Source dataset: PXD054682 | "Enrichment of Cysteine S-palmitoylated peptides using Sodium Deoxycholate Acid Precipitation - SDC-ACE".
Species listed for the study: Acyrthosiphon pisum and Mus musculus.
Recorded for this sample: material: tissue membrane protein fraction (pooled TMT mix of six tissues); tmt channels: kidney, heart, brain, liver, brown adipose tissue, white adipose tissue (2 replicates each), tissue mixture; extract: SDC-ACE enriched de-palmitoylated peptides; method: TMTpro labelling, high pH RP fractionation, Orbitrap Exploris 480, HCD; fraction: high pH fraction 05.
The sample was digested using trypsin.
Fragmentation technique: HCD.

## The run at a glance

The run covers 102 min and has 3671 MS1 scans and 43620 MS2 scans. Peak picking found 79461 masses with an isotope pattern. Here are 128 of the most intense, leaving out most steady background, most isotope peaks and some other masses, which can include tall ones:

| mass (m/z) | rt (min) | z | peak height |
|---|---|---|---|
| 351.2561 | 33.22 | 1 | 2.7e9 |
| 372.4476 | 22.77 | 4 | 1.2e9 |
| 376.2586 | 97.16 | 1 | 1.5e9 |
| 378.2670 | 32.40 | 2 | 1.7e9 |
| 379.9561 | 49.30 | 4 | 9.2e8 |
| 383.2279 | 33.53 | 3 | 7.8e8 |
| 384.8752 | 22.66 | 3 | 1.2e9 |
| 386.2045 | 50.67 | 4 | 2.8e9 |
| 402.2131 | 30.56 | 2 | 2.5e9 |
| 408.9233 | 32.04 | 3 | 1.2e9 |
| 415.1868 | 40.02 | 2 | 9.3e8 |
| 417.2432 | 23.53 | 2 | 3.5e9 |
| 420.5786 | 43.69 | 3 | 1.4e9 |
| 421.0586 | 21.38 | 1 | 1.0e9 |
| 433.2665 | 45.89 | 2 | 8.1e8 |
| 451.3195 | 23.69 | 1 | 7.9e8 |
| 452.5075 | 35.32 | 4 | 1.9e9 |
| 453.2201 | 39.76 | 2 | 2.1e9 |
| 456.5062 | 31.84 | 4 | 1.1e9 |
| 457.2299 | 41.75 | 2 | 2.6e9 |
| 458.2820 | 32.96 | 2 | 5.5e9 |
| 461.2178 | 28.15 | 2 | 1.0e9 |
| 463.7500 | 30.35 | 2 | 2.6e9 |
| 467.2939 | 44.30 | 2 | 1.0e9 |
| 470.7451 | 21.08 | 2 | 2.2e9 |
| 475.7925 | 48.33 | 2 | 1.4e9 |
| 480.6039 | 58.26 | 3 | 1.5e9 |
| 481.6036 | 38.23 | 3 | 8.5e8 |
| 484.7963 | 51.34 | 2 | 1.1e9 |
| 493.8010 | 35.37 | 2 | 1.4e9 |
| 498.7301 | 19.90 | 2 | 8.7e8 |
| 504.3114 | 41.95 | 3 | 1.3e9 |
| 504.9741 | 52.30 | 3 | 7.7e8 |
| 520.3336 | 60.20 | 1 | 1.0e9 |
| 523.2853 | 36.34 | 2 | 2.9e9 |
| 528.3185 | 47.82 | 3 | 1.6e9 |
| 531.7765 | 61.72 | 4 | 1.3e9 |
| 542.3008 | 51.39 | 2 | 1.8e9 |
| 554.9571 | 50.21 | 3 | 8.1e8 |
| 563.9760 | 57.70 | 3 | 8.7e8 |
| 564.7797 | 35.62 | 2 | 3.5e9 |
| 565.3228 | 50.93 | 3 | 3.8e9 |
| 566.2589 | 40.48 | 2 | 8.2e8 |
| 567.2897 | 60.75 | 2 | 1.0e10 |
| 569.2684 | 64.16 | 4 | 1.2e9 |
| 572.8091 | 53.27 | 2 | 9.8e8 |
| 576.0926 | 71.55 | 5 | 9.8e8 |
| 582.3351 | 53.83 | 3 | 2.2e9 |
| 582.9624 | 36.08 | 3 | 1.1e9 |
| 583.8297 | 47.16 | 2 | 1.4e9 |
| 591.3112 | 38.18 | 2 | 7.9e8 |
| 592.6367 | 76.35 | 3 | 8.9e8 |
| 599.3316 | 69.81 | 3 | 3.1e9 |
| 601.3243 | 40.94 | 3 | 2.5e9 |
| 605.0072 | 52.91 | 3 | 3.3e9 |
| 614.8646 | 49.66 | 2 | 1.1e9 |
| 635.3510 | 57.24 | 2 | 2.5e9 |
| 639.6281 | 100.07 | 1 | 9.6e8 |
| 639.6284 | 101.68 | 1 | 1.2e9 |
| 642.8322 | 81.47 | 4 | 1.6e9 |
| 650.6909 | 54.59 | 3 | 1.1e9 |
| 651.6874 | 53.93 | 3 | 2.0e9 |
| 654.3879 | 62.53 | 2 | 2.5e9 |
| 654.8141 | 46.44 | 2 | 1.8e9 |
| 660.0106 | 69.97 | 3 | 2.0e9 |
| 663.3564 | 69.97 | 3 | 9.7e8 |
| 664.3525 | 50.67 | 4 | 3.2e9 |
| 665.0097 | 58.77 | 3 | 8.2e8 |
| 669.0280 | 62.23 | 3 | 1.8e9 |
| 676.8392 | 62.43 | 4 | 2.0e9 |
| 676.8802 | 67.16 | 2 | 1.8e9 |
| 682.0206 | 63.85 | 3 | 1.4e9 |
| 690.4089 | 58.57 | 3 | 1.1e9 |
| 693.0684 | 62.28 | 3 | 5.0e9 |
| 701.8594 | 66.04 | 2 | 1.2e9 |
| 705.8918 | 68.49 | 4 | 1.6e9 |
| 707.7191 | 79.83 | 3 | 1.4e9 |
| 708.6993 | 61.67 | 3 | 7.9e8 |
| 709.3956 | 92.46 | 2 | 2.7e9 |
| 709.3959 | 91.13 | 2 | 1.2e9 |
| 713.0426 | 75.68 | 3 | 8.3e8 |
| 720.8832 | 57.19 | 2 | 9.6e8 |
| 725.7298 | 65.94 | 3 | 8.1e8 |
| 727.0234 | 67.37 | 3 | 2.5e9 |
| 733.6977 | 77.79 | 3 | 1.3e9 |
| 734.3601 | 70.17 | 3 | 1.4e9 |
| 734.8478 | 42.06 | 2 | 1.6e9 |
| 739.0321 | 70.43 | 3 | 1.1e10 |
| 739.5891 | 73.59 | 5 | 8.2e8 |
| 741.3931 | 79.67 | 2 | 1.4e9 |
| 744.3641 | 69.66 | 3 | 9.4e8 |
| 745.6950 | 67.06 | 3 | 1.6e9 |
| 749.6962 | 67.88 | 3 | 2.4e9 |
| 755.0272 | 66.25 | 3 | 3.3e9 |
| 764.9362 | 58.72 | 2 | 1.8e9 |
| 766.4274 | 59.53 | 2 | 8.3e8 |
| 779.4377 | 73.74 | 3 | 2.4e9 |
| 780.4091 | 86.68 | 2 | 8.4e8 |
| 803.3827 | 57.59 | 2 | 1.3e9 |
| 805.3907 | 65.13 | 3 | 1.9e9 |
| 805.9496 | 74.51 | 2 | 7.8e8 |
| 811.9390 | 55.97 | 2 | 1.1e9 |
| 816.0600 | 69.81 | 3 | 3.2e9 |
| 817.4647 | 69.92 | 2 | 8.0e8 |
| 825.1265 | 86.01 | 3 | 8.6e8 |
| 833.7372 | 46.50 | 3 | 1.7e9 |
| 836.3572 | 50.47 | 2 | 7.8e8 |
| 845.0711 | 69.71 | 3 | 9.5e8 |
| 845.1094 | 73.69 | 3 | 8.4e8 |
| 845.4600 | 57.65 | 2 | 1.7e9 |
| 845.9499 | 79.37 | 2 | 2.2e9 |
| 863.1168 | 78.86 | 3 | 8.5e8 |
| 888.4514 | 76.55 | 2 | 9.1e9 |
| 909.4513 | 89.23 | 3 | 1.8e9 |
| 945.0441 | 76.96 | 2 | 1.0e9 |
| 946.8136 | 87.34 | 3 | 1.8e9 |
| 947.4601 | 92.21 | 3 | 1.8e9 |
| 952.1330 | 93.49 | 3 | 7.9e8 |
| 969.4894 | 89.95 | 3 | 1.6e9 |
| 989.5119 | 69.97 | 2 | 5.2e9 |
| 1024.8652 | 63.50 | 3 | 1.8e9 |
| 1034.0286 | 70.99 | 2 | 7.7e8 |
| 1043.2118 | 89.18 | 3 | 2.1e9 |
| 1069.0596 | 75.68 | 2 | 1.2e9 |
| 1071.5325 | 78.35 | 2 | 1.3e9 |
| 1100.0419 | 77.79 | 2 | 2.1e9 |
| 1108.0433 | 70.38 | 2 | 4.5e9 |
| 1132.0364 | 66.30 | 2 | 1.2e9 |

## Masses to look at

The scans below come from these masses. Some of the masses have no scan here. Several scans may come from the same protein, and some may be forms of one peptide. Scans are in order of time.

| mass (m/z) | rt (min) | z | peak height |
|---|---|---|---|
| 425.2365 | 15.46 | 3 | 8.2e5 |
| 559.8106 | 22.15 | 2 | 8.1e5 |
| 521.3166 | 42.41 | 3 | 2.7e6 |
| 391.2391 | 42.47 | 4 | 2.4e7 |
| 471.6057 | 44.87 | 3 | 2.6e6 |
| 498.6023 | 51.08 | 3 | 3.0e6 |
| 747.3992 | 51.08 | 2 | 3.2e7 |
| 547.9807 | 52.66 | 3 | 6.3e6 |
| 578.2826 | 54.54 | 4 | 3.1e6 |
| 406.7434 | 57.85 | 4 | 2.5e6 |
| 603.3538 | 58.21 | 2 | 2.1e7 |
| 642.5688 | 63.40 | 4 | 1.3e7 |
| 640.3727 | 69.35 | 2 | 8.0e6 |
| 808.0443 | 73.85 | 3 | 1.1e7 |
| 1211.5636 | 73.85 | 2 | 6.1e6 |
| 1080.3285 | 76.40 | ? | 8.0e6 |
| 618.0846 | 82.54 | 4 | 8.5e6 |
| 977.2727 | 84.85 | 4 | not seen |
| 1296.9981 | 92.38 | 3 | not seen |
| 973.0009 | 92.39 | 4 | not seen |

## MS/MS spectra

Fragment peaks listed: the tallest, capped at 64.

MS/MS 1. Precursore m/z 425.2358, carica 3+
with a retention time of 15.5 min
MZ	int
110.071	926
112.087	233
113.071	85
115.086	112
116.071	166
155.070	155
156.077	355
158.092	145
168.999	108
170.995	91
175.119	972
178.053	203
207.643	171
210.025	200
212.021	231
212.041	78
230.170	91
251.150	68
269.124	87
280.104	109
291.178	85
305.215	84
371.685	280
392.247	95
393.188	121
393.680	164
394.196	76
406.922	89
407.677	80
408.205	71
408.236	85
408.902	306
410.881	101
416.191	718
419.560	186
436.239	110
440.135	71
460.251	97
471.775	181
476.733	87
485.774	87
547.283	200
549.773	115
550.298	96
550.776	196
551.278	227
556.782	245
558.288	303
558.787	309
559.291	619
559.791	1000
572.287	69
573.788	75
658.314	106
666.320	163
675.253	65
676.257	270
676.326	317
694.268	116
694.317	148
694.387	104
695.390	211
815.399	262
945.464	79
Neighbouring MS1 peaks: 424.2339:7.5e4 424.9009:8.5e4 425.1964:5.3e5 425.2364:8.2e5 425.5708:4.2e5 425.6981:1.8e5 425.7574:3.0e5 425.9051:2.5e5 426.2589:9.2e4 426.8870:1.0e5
Peptide matches: {"(+304.21)-HRESGVER": 0.99}
Protein: Intermembrane lipid transfer protein VPS13A (Vps13a, Q5H8C4)
Annotated peaks:
y(1)	175.12
Imm-H	110.07
y(6)	676.33
y(7)-NH3	815.40
Imm-R-NH3	112.09
y(5)	547.28
prec-NH3+++	419.56
y(1)-NH3	158.09
b(5)++	436.24
y(6)-H2O	658.31
y(4)	460.25
b(7)++	550.30
b(6)++	485.77
b(2)-NH3++	291.18
cleaved tag	305.22
y(7)-NH3++	408.21

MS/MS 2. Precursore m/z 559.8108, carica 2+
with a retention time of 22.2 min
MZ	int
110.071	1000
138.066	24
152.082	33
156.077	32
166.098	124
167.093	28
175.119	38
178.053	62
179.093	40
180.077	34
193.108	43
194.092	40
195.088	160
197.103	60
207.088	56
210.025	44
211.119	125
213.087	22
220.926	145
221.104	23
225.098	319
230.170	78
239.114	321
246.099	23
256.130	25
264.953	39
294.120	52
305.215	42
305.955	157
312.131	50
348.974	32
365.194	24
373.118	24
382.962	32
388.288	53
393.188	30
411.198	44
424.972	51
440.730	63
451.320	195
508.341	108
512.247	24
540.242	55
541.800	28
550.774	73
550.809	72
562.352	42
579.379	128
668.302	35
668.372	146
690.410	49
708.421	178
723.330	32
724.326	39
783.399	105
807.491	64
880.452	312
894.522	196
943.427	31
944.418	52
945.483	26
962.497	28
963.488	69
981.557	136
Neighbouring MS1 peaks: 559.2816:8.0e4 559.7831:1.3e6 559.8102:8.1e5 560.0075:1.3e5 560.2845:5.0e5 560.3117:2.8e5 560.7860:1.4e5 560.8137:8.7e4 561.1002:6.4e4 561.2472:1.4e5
Peptide matches: {"HSSVEQK(+304.21)": 0.99}
Protein: Pyruvate dehydrogenase phosphatase regulatory subunit, mitochondrial (Pdpr, Q7TSQ8)
Annotated peaks:
Imm-H	110.07
b(2)	225.10
y(5)	894.52
y(1)	451.32
y(3)	708.42
y(6)	981.56
y(2)	579.38
prec-H2O++	550.81
y(4)	807.49
a(2)	197.10
b(2)-H2O	207.09
b(5)	540.24
b(3)-H2O	294.12
b(3)	312.13
y(3)-H2O	690.41
b(4)	411.20
cleaved tag	305.22
y(2)-NH3	562.35
b(6)	668.30
b(4)-H2O	393.19
a(5)	512.25

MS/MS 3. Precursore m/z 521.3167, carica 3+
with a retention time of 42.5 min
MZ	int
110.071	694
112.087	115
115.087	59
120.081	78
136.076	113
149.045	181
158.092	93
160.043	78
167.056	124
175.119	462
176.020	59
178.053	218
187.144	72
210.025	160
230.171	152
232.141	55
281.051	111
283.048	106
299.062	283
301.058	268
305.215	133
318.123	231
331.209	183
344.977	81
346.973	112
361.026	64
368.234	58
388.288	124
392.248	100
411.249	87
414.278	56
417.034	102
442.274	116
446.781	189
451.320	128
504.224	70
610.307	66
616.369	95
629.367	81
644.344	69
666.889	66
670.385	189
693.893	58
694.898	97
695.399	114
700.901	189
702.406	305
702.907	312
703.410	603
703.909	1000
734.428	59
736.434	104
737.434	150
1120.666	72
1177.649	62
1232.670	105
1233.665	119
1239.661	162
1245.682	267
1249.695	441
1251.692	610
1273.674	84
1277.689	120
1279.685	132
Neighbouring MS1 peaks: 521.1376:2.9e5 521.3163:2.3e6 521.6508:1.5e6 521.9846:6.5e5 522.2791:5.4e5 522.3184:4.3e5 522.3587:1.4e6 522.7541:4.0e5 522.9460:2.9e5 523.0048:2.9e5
Peptide matches: {"(+304.21)-HLDK(+304.21)EVGR": 0.99}
Protein: FRY like transcription coactivator (Fryl, F8VQ05)
Annotated peaks:
Imm-H	110.07
y(1)	175.12
b(3)	670.39
y(5)++	446.78
y(3)	331.21
cleaved tag	305.22
b(1)	442.27
Imm-R-NH3	112.09
b(5)++	616.37
y(1)-NH3	158.09
y(7)	1120.67
a(1)	414.28
y(2)	232.14

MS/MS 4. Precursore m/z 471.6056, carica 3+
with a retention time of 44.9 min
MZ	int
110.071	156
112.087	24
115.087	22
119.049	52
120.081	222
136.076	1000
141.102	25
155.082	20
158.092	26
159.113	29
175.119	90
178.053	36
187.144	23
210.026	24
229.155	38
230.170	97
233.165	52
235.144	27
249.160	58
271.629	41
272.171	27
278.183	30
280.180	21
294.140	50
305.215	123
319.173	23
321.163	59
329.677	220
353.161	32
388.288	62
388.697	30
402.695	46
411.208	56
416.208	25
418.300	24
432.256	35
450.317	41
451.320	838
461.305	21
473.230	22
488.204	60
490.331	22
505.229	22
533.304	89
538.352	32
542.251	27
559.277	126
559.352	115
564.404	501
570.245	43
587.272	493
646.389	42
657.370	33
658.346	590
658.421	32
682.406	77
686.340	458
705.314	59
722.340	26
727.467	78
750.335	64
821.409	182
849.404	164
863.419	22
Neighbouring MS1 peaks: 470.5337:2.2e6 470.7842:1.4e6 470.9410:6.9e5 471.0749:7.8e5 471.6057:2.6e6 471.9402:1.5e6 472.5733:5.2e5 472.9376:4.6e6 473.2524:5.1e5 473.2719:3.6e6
Peptide matches: {"VC(+57.02)RGNVYLK(+304.21)": 0.99}
Protein: V-type proton ATPase 116 kDa subunit a 4 (Atp6v0a4, Q920R6)
Annotated peaks:
Imm-Y	136.08
y(1)	451.32
a(6)	658.35
y(2)	564.40
b(5)	587.27
b(6)	686.34
a(7)	821.41
b(7)	849.40
a(5)	559.28
cleaved tag	305.22
y(3)	727.47
int(C(+57.02)RGN)	488.20
b(5)++	294.14
b(5)-NH3	570.25
y(8)++	657.37
b(3)	416.21
Imm-R-NH3	112.09
b(4)	473.23

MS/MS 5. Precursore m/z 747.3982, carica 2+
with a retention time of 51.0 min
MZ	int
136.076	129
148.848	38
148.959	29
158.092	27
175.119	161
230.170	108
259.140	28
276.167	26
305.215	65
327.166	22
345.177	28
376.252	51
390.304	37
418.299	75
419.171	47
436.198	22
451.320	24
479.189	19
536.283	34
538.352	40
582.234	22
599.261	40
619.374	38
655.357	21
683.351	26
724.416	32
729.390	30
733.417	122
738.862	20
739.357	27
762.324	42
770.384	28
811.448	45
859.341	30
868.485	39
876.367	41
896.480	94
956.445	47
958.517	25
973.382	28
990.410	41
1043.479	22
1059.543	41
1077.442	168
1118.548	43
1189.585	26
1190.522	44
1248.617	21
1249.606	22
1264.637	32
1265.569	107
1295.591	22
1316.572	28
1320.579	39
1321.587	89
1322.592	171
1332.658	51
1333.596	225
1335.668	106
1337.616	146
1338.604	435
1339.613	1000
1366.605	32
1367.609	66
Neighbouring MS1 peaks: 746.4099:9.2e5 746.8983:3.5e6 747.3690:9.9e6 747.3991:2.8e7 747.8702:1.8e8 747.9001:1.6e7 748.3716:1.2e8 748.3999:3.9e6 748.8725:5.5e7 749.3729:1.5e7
Peptide matches: {"(+304.21)-AC(+57.02)FSGESK(+304.21)": 0.90}
Protein: Intermembrane lipid transfer protein VPS13A (Vps13a, Q5H8C4)
Annotated peaks:
cleaved tag	305.22
b(1)	376.25
b(6)	956.45
y(5)	811.45
y(7)	1118.55
y(2)	538.35
b(2)	536.28
y(4)	724.42
b(4)	770.38
b(3)	683.35
y(6)	958.52
y(1)	451.32
b(7)	1043.48
a(3)	655.36

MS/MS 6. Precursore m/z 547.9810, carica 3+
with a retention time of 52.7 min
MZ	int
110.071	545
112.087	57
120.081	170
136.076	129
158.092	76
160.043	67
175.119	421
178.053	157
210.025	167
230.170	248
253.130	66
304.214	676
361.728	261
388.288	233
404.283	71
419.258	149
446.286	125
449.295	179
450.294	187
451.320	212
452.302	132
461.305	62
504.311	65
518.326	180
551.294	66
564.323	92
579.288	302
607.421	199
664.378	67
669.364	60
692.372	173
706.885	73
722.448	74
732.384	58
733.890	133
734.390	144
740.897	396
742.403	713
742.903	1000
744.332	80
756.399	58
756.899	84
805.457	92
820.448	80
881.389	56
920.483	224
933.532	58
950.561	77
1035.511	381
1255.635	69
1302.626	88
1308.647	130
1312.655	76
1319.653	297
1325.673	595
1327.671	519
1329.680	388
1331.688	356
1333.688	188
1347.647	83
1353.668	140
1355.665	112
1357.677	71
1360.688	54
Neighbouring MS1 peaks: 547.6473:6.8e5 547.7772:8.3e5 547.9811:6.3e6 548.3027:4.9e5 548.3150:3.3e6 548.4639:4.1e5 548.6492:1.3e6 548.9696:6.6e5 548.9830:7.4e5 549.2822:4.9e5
Peptide matches: {"(+304.21)-NC(+57.02)ILDDK(+304.21)R": 0.99}
Protein: Intermembrane lipid transfer protein VPS13A (Vps13a, Q5H8C4)
Annotated peaks:
y(2)++	304.21
y(1)	175.12
b(6)	1035.51
b(2)	579.29
y(3)++	361.73
b(5)	920.48
y(2)	607.42
b(3)	692.37
b(1)	419.26
b(4)	805.46
y(4)-NH3	820.45
y(5)	950.56
y(1)-NH3	158.09
y(3)	722.45
a(3)	664.38
a(2)	551.29
y(5)-NH3	933.53
Imm-R-NH3	112.09

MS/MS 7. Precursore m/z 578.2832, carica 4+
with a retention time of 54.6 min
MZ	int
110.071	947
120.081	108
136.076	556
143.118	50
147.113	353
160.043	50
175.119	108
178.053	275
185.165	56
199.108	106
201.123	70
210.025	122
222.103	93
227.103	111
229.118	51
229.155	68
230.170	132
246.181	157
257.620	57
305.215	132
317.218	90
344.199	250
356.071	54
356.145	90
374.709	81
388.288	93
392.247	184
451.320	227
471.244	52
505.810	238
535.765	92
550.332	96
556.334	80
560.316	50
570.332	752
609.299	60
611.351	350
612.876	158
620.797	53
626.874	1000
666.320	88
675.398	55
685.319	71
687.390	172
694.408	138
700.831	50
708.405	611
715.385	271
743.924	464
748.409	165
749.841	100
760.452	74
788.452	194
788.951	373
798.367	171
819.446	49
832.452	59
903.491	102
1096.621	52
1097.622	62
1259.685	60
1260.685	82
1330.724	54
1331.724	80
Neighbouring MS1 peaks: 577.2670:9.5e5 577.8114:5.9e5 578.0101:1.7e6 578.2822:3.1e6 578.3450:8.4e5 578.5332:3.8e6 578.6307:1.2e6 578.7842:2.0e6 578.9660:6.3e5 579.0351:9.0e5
Peptide matches: {"(+304.21)-SWHPEEFNC(+57.02)AHC(+57.02)K(+304.21)": 0.99}
Protein: PDZ and LIM domain protein 5 (Pdlim5, Q8CI51)
Annotated peaks:
Imm-H	110.07
y(2)	611.35
b(3)	715.39
y(1)	451.32
b(1)	392.25
a(3)	687.39
y(10)++	798.37
y(3)	748.41
cleaved tag	305.22
Imm-F	120.08
y(9)++	749.84
a(2)	550.33
b(6)++	535.77
int(PEE)	356.15
b(8)++	666.32
y(3)++	374.71
y(8)++	685.32
b(7)++	609.30
y(7)++	620.80
b(5)++	471.24
b(2)-H2O	560.32
y(4)	819.45

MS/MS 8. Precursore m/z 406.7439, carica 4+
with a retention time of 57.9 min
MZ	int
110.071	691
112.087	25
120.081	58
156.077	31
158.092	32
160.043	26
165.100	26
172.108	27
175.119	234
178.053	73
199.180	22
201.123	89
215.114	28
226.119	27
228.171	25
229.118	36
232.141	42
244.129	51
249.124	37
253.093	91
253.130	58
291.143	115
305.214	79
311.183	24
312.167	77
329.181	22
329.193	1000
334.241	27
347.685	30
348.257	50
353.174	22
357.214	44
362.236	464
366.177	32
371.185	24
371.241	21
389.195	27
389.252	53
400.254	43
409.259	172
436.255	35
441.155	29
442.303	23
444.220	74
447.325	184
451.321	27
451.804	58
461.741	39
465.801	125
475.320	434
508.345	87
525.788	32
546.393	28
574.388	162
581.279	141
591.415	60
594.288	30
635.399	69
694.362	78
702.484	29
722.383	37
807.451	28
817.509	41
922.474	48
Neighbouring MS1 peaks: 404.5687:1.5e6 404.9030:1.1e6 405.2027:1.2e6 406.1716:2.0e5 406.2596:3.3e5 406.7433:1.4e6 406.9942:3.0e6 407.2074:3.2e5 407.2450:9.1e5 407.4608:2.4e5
Peptide matches: {"GIVK(+304.21)DIIHDPGR": 0.99}
Protein: Large ribosomal subunit protein uL2 (Rpl8, P62918)
Annotated peaks:
y(3)	329.19
Imm-H	110.07
y(1)	175.12
b(5)++	409.26
y(5)	581.28
b(6)++	465.80
y(5)++	291.14
int(HD)	253.09
int(DI-CO)	201.12
cleaved tag	305.21
y(6)	694.36
y(3)-NH3	312.17
y(4)	444.22
y(8)	922.47
b(5)-H2O++	400.25
y(2)	232.14
b(5)	817.51
y(8)++	461.74
int(DI)	229.12
int(IHD)	366.18
y(1)-NH3	158.09
y(6)++	347.69
b(4)	702.48
y(2)-NH3	215.11
y(7)	807.45
y(3)++	165.10
Imm-R-NH3	112.09
y(3)-H2O	311.18

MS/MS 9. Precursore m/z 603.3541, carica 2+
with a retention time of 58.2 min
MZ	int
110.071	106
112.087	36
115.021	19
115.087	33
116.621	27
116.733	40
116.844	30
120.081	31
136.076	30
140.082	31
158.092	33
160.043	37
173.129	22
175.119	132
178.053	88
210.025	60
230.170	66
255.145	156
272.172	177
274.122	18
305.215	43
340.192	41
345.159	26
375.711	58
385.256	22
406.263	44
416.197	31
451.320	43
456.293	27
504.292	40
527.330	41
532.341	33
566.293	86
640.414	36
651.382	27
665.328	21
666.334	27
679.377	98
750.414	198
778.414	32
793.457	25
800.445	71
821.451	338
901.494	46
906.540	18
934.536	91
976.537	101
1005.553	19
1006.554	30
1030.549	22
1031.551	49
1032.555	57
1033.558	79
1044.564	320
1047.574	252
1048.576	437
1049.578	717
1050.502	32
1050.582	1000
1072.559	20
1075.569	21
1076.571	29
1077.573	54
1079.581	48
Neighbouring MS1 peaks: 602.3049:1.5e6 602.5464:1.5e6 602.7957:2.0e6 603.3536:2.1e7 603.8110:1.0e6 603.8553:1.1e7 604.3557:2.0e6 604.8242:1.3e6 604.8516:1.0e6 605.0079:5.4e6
Peptide matches: {"(+304.21)-TC(+57.02)IAAIPR": 0.99}
Protein: FRY like transcription coactivator (Fryl, F8VQ05)
Annotated peaks:
b(5)	821.45
b(4)	750.41
y(2)	272.17
y(2)-NH3	255.15
y(1)	175.12
b(3)	679.38
b(6)	934.54
b(2)	566.29
y(7)	800.45
b(1)	406.26
cleaved tag	305.22
y(5)	527.33
y(6)	640.41
Imm-R-NH3	112.09
y(1)-NH3	158.09
int(C(+57.02)IAA)	416.20
y(4)	456.29
a(3)	651.38
int(C(+57.02)IA)	345.16
a(5)	793.46
y(3)	385.26
a(6)	906.54

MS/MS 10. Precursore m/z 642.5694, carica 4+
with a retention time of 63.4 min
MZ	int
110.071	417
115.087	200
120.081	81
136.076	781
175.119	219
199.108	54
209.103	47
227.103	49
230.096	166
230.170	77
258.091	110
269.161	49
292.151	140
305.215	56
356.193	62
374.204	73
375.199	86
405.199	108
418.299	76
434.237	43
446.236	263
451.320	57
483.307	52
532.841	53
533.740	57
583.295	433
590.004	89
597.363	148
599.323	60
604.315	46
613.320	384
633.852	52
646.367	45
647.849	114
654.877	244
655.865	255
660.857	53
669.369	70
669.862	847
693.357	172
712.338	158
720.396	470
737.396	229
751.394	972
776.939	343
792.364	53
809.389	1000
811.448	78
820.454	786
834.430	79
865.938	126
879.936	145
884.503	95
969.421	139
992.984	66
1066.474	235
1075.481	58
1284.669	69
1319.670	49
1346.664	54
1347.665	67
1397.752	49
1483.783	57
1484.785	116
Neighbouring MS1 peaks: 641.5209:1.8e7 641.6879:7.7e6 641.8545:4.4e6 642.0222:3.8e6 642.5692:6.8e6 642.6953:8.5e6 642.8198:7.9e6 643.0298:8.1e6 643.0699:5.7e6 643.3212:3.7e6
Peptide matches: {"(+304.21)-IC(+57.02)DGFRATIYPC(+57.02)PEHAAER": 0.99}
Protein: V-type proton ATPase 116 kDa subunit a 4 (Atp6v0a4, Q920R6)
Annotated peaks:
y(7)	809.39
b(10)++	751.39
b(9)++	669.86
Imm-Y	136.08
y(5)	583.30
Imm-H	110.07
b(8)++	613.32
y(4)	446.24
y(9)	1066.47
y(1)	175.12
b(3)	693.36
int(PC(+57.02)-CO)	230.10
y(6)	712.34
b(12)++	879.94
y(5)++	292.15
y(8)	969.42
int(PC(+57.02))	258.09
y(7)++	405.20
y(3)	375.20
Imm-F	120.08
b(1)	418.30
b(14)++	992.98
y(18)++	1075.48
b(10)-H2O	1483.78
y(9)++	533.74
cleaved tag	305.22
int(PE-CO)	199.11
y(7)-NH3	792.36
b(9)-H2O++	660.86
int(PE)	227.10
int(HA)	209.10
b(8)-H2O++	604.32

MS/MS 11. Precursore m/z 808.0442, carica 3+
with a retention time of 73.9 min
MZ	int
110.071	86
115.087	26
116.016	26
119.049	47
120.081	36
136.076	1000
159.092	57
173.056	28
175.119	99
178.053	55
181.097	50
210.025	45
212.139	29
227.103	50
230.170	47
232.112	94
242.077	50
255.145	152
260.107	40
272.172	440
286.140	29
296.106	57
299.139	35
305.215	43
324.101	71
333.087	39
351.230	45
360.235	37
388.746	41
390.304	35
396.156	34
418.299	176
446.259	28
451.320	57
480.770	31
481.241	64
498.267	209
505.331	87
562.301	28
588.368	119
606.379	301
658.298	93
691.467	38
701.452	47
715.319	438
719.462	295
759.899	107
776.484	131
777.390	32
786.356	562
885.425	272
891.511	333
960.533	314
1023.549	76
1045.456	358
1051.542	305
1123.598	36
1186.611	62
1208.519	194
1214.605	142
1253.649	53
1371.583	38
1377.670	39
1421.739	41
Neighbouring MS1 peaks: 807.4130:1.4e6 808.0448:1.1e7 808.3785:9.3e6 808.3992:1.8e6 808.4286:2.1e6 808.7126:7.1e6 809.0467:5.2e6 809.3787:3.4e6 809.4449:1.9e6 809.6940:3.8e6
Peptide matches: {"(+304.21)-ISTLGDC(+57.02)YYC(+57.02)VAGC(+57.02)PEPR": 0.99}
Protein: Adenylate cyclase type 9 (Adcy9, P51830)
Annotated peaks:
Imm-Y	136.08
y(7)	786.36
y(2)	272.17
y(6)	715.32
y(9)	1045.46
b(6)	891.51
b(7)	1051.54
b(3)	606.38
b(4)	719.46
y(8)	885.43
y(4)	498.27
y(10)	1208.52
b(1)	418.30
y(2)-NH3	255.15
b(8)	1214.61
b(5)	776.48
b(3)-H2O	588.37
y(1)	175.12
int(C(+57.02)V-CO)	232.11
y(5)	658.30
b(2)	505.33
a(7)	1023.55
int(C(+57.02)Y)	324.10
y(4)-NH3	481.24
a(8)	1186.61
int(C(+57.02)Y-CO)	296.11
int(PE)	227.10
b(4)-H2O	701.45
cleaved tag	305.22
int(C(+57.02)V)	260.11
int(GDC(+57.02))	333.09
b(9)	1377.67
y(11)	1371.58
a(4)	691.47
a(1)	390.30
int(LGD)	286.14
int(GD)	173.06

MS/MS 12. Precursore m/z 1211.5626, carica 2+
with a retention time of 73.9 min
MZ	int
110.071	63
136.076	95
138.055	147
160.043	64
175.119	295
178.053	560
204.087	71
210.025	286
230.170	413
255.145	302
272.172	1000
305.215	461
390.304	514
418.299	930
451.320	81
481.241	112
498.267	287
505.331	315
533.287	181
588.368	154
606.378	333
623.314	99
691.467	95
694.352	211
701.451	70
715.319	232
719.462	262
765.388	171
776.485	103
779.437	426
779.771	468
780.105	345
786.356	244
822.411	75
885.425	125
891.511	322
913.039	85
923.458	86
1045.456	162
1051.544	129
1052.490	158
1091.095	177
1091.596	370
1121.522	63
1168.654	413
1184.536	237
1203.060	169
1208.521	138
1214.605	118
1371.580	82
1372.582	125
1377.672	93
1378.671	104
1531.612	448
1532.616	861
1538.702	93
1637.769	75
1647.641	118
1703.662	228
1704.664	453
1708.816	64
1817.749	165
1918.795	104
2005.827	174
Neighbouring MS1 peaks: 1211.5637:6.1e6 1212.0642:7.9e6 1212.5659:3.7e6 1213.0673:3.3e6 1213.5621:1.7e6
The same neutral mass as scan 11, in a different charge state and at about the same time. The peaks in common include scan 11's y(2), y(4), y(6), y(7), y(8), y(9), y(10) and y(11).
Peptide matches: {"(+304.21)-ISTLGDC(+57.02)YYC(+57.02)VAGC(+57.02)PEPR": 0.99}
Protein: Adenylate cyclase type 9 (Adcy9, P51830)
Annotated peaks:
y(2)	272.17
b(1)	418.30
a(1)	390.30
cleaved tag	305.22
y(14) isotope	1704.66
y(12)	1531.61
b(3)	606.38
b(6)	891.51
b(2)	505.33
y(2)-NH3	255.15
y(1)	175.12
y(4)	498.27
b(4)	719.46
y(7)	786.36
y(6)	715.32
y(14)	1703.66
prec-NH3++	1203.06
y(9)	1045.46
b(3)-H2O	588.37
y(10)	1208.52
b(7)	1051.54
y(8)	885.43
y(11) isotope	1372.58
b(8)	1214.61
y(4)-NH3	481.24
b(9) isotope	1378.67
b(5)	776.49
Imm-Y	136.08
a(4)	691.47
b(9)	1377.67
y(11)	1371.58
b(4)-H2O	701.45

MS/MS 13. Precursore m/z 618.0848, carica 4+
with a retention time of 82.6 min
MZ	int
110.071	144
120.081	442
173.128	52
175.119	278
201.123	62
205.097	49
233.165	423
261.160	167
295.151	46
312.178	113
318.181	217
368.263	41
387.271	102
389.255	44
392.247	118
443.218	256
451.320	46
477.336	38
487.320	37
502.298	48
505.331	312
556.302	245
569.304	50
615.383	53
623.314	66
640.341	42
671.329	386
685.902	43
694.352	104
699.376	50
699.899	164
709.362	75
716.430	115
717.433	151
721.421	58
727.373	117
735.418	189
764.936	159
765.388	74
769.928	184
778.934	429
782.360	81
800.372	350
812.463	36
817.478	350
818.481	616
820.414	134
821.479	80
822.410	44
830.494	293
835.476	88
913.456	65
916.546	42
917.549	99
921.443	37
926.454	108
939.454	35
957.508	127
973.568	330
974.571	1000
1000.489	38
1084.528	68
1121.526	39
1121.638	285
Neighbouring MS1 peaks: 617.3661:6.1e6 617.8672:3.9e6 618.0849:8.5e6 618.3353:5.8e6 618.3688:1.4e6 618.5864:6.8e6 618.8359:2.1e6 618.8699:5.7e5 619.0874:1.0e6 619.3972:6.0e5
Peptide matches: {"(+304.21)-SLLPDVRPSEASLEDIMHR": 0.99}
Protein: Intermembrane lipid transfer protein VPS13A (Vps13a, Q5H8C4)
Annotated peaks:
b(12)++	778.93
y(5)	671.33
y(6)	800.37
b(2)	505.33
b(5)	830.49
y(1)	175.12
y(3)	443.22
y(4)	556.30
b(11)++	735.42
b(12)-H2O++	769.93
b(10)++	699.90
Imm-H	110.07
y(14)++	820.41
b(15)++	957.51
b(1)	392.25
y(2)	312.18
y(16)++	926.45
b(13)++	835.48
y(6)-H2O	782.36
y(7)	913.46
int(SL)	201.12
int(SL-CO)	173.13
y(2)-NH3	295.15
a(2)	477.34
y(8)	1000.49
b(2)-H2O	487.32

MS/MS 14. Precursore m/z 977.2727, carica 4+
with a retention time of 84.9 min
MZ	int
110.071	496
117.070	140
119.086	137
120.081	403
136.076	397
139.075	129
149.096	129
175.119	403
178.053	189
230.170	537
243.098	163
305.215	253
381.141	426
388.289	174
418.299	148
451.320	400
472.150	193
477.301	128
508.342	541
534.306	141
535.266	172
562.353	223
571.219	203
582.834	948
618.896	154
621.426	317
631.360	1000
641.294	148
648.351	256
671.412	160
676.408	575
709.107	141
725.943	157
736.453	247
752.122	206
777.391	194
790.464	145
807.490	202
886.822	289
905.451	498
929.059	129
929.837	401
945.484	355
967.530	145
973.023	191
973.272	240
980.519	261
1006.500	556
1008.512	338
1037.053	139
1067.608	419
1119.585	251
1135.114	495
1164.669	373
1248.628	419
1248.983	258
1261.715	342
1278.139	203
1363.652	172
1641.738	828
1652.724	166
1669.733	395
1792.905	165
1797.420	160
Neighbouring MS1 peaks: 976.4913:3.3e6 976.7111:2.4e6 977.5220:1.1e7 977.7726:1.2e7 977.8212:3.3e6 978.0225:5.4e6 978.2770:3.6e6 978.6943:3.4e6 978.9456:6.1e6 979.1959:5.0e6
Peptide matches: {"(+304.21)-SK(+304.21)EGLLDVEK(+304.21)LEC(+57.02)EDELTGAEISC(+57.02)LR": 0.99}
Protein: Guanylate cyclase soluble subunit beta-1 (Gucy1b1, O54865)
Annotated peaks:
b(7)++	676.41
y(9)	1006.50
y(8)	905.45
y(11)	1248.63
y(1)	175.12
b(16)+++	929.84
b(15)+++	886.82
y(5)	648.35
cleaved tag	305.22
y(10)	1119.59
prec-NH3++++ isotope	973.27
b(5)++	562.35
b(12)+++	752.12
y(19)++	1278.14
y(6)	777.39
prec-NH3++++	973.02
y(4)	535.27
y(12)	1363.65
y(14)	1652.72
b(10)+++	671.41
b(8)++	725.94
b(6)++	618.90
b(9)++	790.46
b(17)+++	967.53
b(11)+++	709.11
b(3)++	477.30

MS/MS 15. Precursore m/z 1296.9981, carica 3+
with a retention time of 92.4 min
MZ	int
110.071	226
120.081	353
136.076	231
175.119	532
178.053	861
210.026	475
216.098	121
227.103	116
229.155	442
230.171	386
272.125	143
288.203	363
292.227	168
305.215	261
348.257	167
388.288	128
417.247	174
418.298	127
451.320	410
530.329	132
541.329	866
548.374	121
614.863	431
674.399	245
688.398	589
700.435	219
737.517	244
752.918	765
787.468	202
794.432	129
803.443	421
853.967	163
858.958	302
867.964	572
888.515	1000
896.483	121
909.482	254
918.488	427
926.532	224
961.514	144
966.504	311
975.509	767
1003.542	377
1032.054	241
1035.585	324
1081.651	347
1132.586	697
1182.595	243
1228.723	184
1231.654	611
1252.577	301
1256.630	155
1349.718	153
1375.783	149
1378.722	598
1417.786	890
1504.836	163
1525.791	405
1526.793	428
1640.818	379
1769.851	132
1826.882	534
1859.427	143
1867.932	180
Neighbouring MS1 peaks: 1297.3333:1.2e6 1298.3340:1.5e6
Peptide matches: {"(+304.21)-K(+304.21)TQDFFETETNLGEDFFVEDTSGLLELR": 0.99}
Protein: V-type proton ATPase 116 kDa subunit a 4 (Atp6v0a4, Q920R6)
Annotated peaks:
y(8)	888.52
b(4)++	541.33
b(11)++	975.51
b(7)++	752.92
y(10)	1132.59
y(11)	1231.65
y(12)	1378.72
b(6)++	688.40
b(9)++	867.96
y(16)	1826.88
y(1)	175.12
b(5)++	614.86
y(13) isotope	1526.79
b(10)++	918.49
b(8)++	803.44
y(13)	1525.79
y(14)	1640.82
y(9)	1003.54
y(2)	288.20
Imm-F	120.08
b(4)	1081.65
b(11)-H2O++	966.50
b(9)-H2O++	858.96
cleaved tag	305.22
b(10)-H2O++	909.48
b(1)	737.52
b(15)++	1182.60
b(12)++	1032.05
y(6)	700.44
y(7)	787.47
b(5)	1228.72
y(3)	417.25
b(7)	1504.84
b(6)	1375.78
y(4)	530.33
y(15)	1769.85
b(8)-H2O++	794.43
int(TN)	216.10

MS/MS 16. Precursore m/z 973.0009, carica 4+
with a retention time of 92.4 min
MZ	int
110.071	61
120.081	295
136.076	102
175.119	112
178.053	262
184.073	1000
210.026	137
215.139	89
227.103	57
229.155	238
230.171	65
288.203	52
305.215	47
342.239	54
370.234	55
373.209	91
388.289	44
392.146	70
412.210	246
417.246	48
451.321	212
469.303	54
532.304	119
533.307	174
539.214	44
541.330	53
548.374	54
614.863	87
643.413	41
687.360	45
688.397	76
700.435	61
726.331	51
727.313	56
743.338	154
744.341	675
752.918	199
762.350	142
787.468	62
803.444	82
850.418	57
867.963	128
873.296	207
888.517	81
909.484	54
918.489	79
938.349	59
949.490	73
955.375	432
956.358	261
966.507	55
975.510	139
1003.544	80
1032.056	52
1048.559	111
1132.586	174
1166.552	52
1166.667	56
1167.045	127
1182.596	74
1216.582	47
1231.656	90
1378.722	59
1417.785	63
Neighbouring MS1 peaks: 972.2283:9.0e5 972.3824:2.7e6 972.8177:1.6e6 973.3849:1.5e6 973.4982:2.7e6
The same neutral mass as scan 15, at another charge and at about the same time. The peaks in common include scan 15's y(3), y(6), y(7), y(8), y(9), y(10), y(11) and y(12).
Peptide matches: {"(+304.21)-K(+304.21)TQDFFETETNLGEDFFVEDTSGLLELR": 0.99}
Protein: V-type proton ATPase 116 kDa subunit a 4 (Atp6v0a4, Q920R6)
Annotated peaks:
Imm-F	120.08
b(7)++	752.92
y(10)	1132.59
b(11)++	975.51
b(9)++	867.96
y(1)	175.12
y(11)	1231.66
b(5)++	614.86
b(8)++	803.44
y(8)	888.52
y(9)	1003.54
b(10)++	918.49
b(6)++	688.40
b(15)++	1182.60
int(EDF)	392.15
y(7)	787.47
y(6)	700.44
y(12)	1378.72
b(11)-H2O++	966.51
int(LLEL)	469.30
b(10)-H2O++	909.48
b(4)++	541.33
b(12)++	1032.06
y(2)	288.20
y(3)	417.25
cleaved tag	305.22
int(DFFE)	539.21
y(5)	643.41

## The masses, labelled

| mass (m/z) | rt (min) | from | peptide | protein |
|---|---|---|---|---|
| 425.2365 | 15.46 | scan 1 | (+304.21)-HRESGVER | Vps13a |
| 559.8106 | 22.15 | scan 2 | HSSVEQK(+304.21) | Pdpr |
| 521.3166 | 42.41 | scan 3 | (+304.21)-HLDK(+304.21)EVGR | Fryl |
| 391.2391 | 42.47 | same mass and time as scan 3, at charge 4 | (+304.21)-HLDK(+304.21)EVGR | Fryl |
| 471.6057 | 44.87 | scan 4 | VC(+57.02)RGNVYLK(+304.21) | Atp6v0a4 |
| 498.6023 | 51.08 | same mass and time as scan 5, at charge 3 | (+304.21)-AC(+57.02)FSGESK(+304.21) | Vps13a |
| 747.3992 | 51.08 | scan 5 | (+304.21)-AC(+57.02)FSGESK(+304.21) | Vps13a |
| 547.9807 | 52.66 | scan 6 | (+304.21)-NC(+57.02)ILDDK(+304.21)R | Vps13a |
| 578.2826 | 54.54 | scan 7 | (+304.21)-SWHPEEFNC(+57.02)AHC(+57.02)K(+304.21) | Pdlim5 |
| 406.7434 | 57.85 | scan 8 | GIVK(+304.21)DIIHDPGR | Rpl8 |
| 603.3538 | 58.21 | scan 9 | (+304.21)-TC(+57.02)IAAIPR | Fryl |
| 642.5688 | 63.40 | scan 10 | (+304.21)-IC(+57.02)DGFRATIYPC(+57.02)PEHAAER | Atp6v0a4 |
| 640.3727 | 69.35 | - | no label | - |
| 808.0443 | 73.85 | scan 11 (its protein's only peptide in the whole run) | (+304.21)-ISTLGDC(+57.02)YYC(+57.02)VAGC(+57.02)PEPR | Adcy9 (rests on one peptide) |
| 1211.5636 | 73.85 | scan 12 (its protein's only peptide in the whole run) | (+304.21)-ISTLGDC(+57.02)YYC(+57.02)VAGC(+57.02)PEPR | Adcy9 (rests on one peptide) |
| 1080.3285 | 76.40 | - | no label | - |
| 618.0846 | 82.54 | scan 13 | (+304.21)-SLLPDVRPSEASLEDIMHR | Vps13a |
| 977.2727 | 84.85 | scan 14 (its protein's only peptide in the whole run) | (+304.21)-SK(+304.21)EGLLDVEK(+304.21)LEC(+57.02)EDELTGAEISC(+57.02)LR | Gucy1b1 (rests on one peptide) |
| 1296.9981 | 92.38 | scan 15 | (+304.21)-K(+304.21)TQDFFETETNLGEDFFVEDTSGLLELR | Atp6v0a4 |
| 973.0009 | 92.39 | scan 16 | (+304.21)-K(+304.21)TQDFFETETNLGEDFFVEDTSGLLELR | Atp6v0a4 |

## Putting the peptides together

- Scans 1, 5, 6 and 13: 4 peptides of Intermembrane lipid transfer protein VPS13A (Vps13a, Q5H8C4). These scans cover residues 684-702, 1449-1456, 1742-1749 and 1961-1968 of its 3166 residues.
- Scans 3 and 9: 2 peptides of FRY like transcription coactivator (Fryl, F8VQ05). These scans cover residues 521-528 and 559-566 of its 3007 residues.
- Scans 4, 10, 15 and 16: 3 peptides of V-type proton ATPase 116 kDa subunit a 4 (Atp6v0a4, Q920R6). These scans cover residues 133-160, 192-200 and 238-256 of its 833 residues.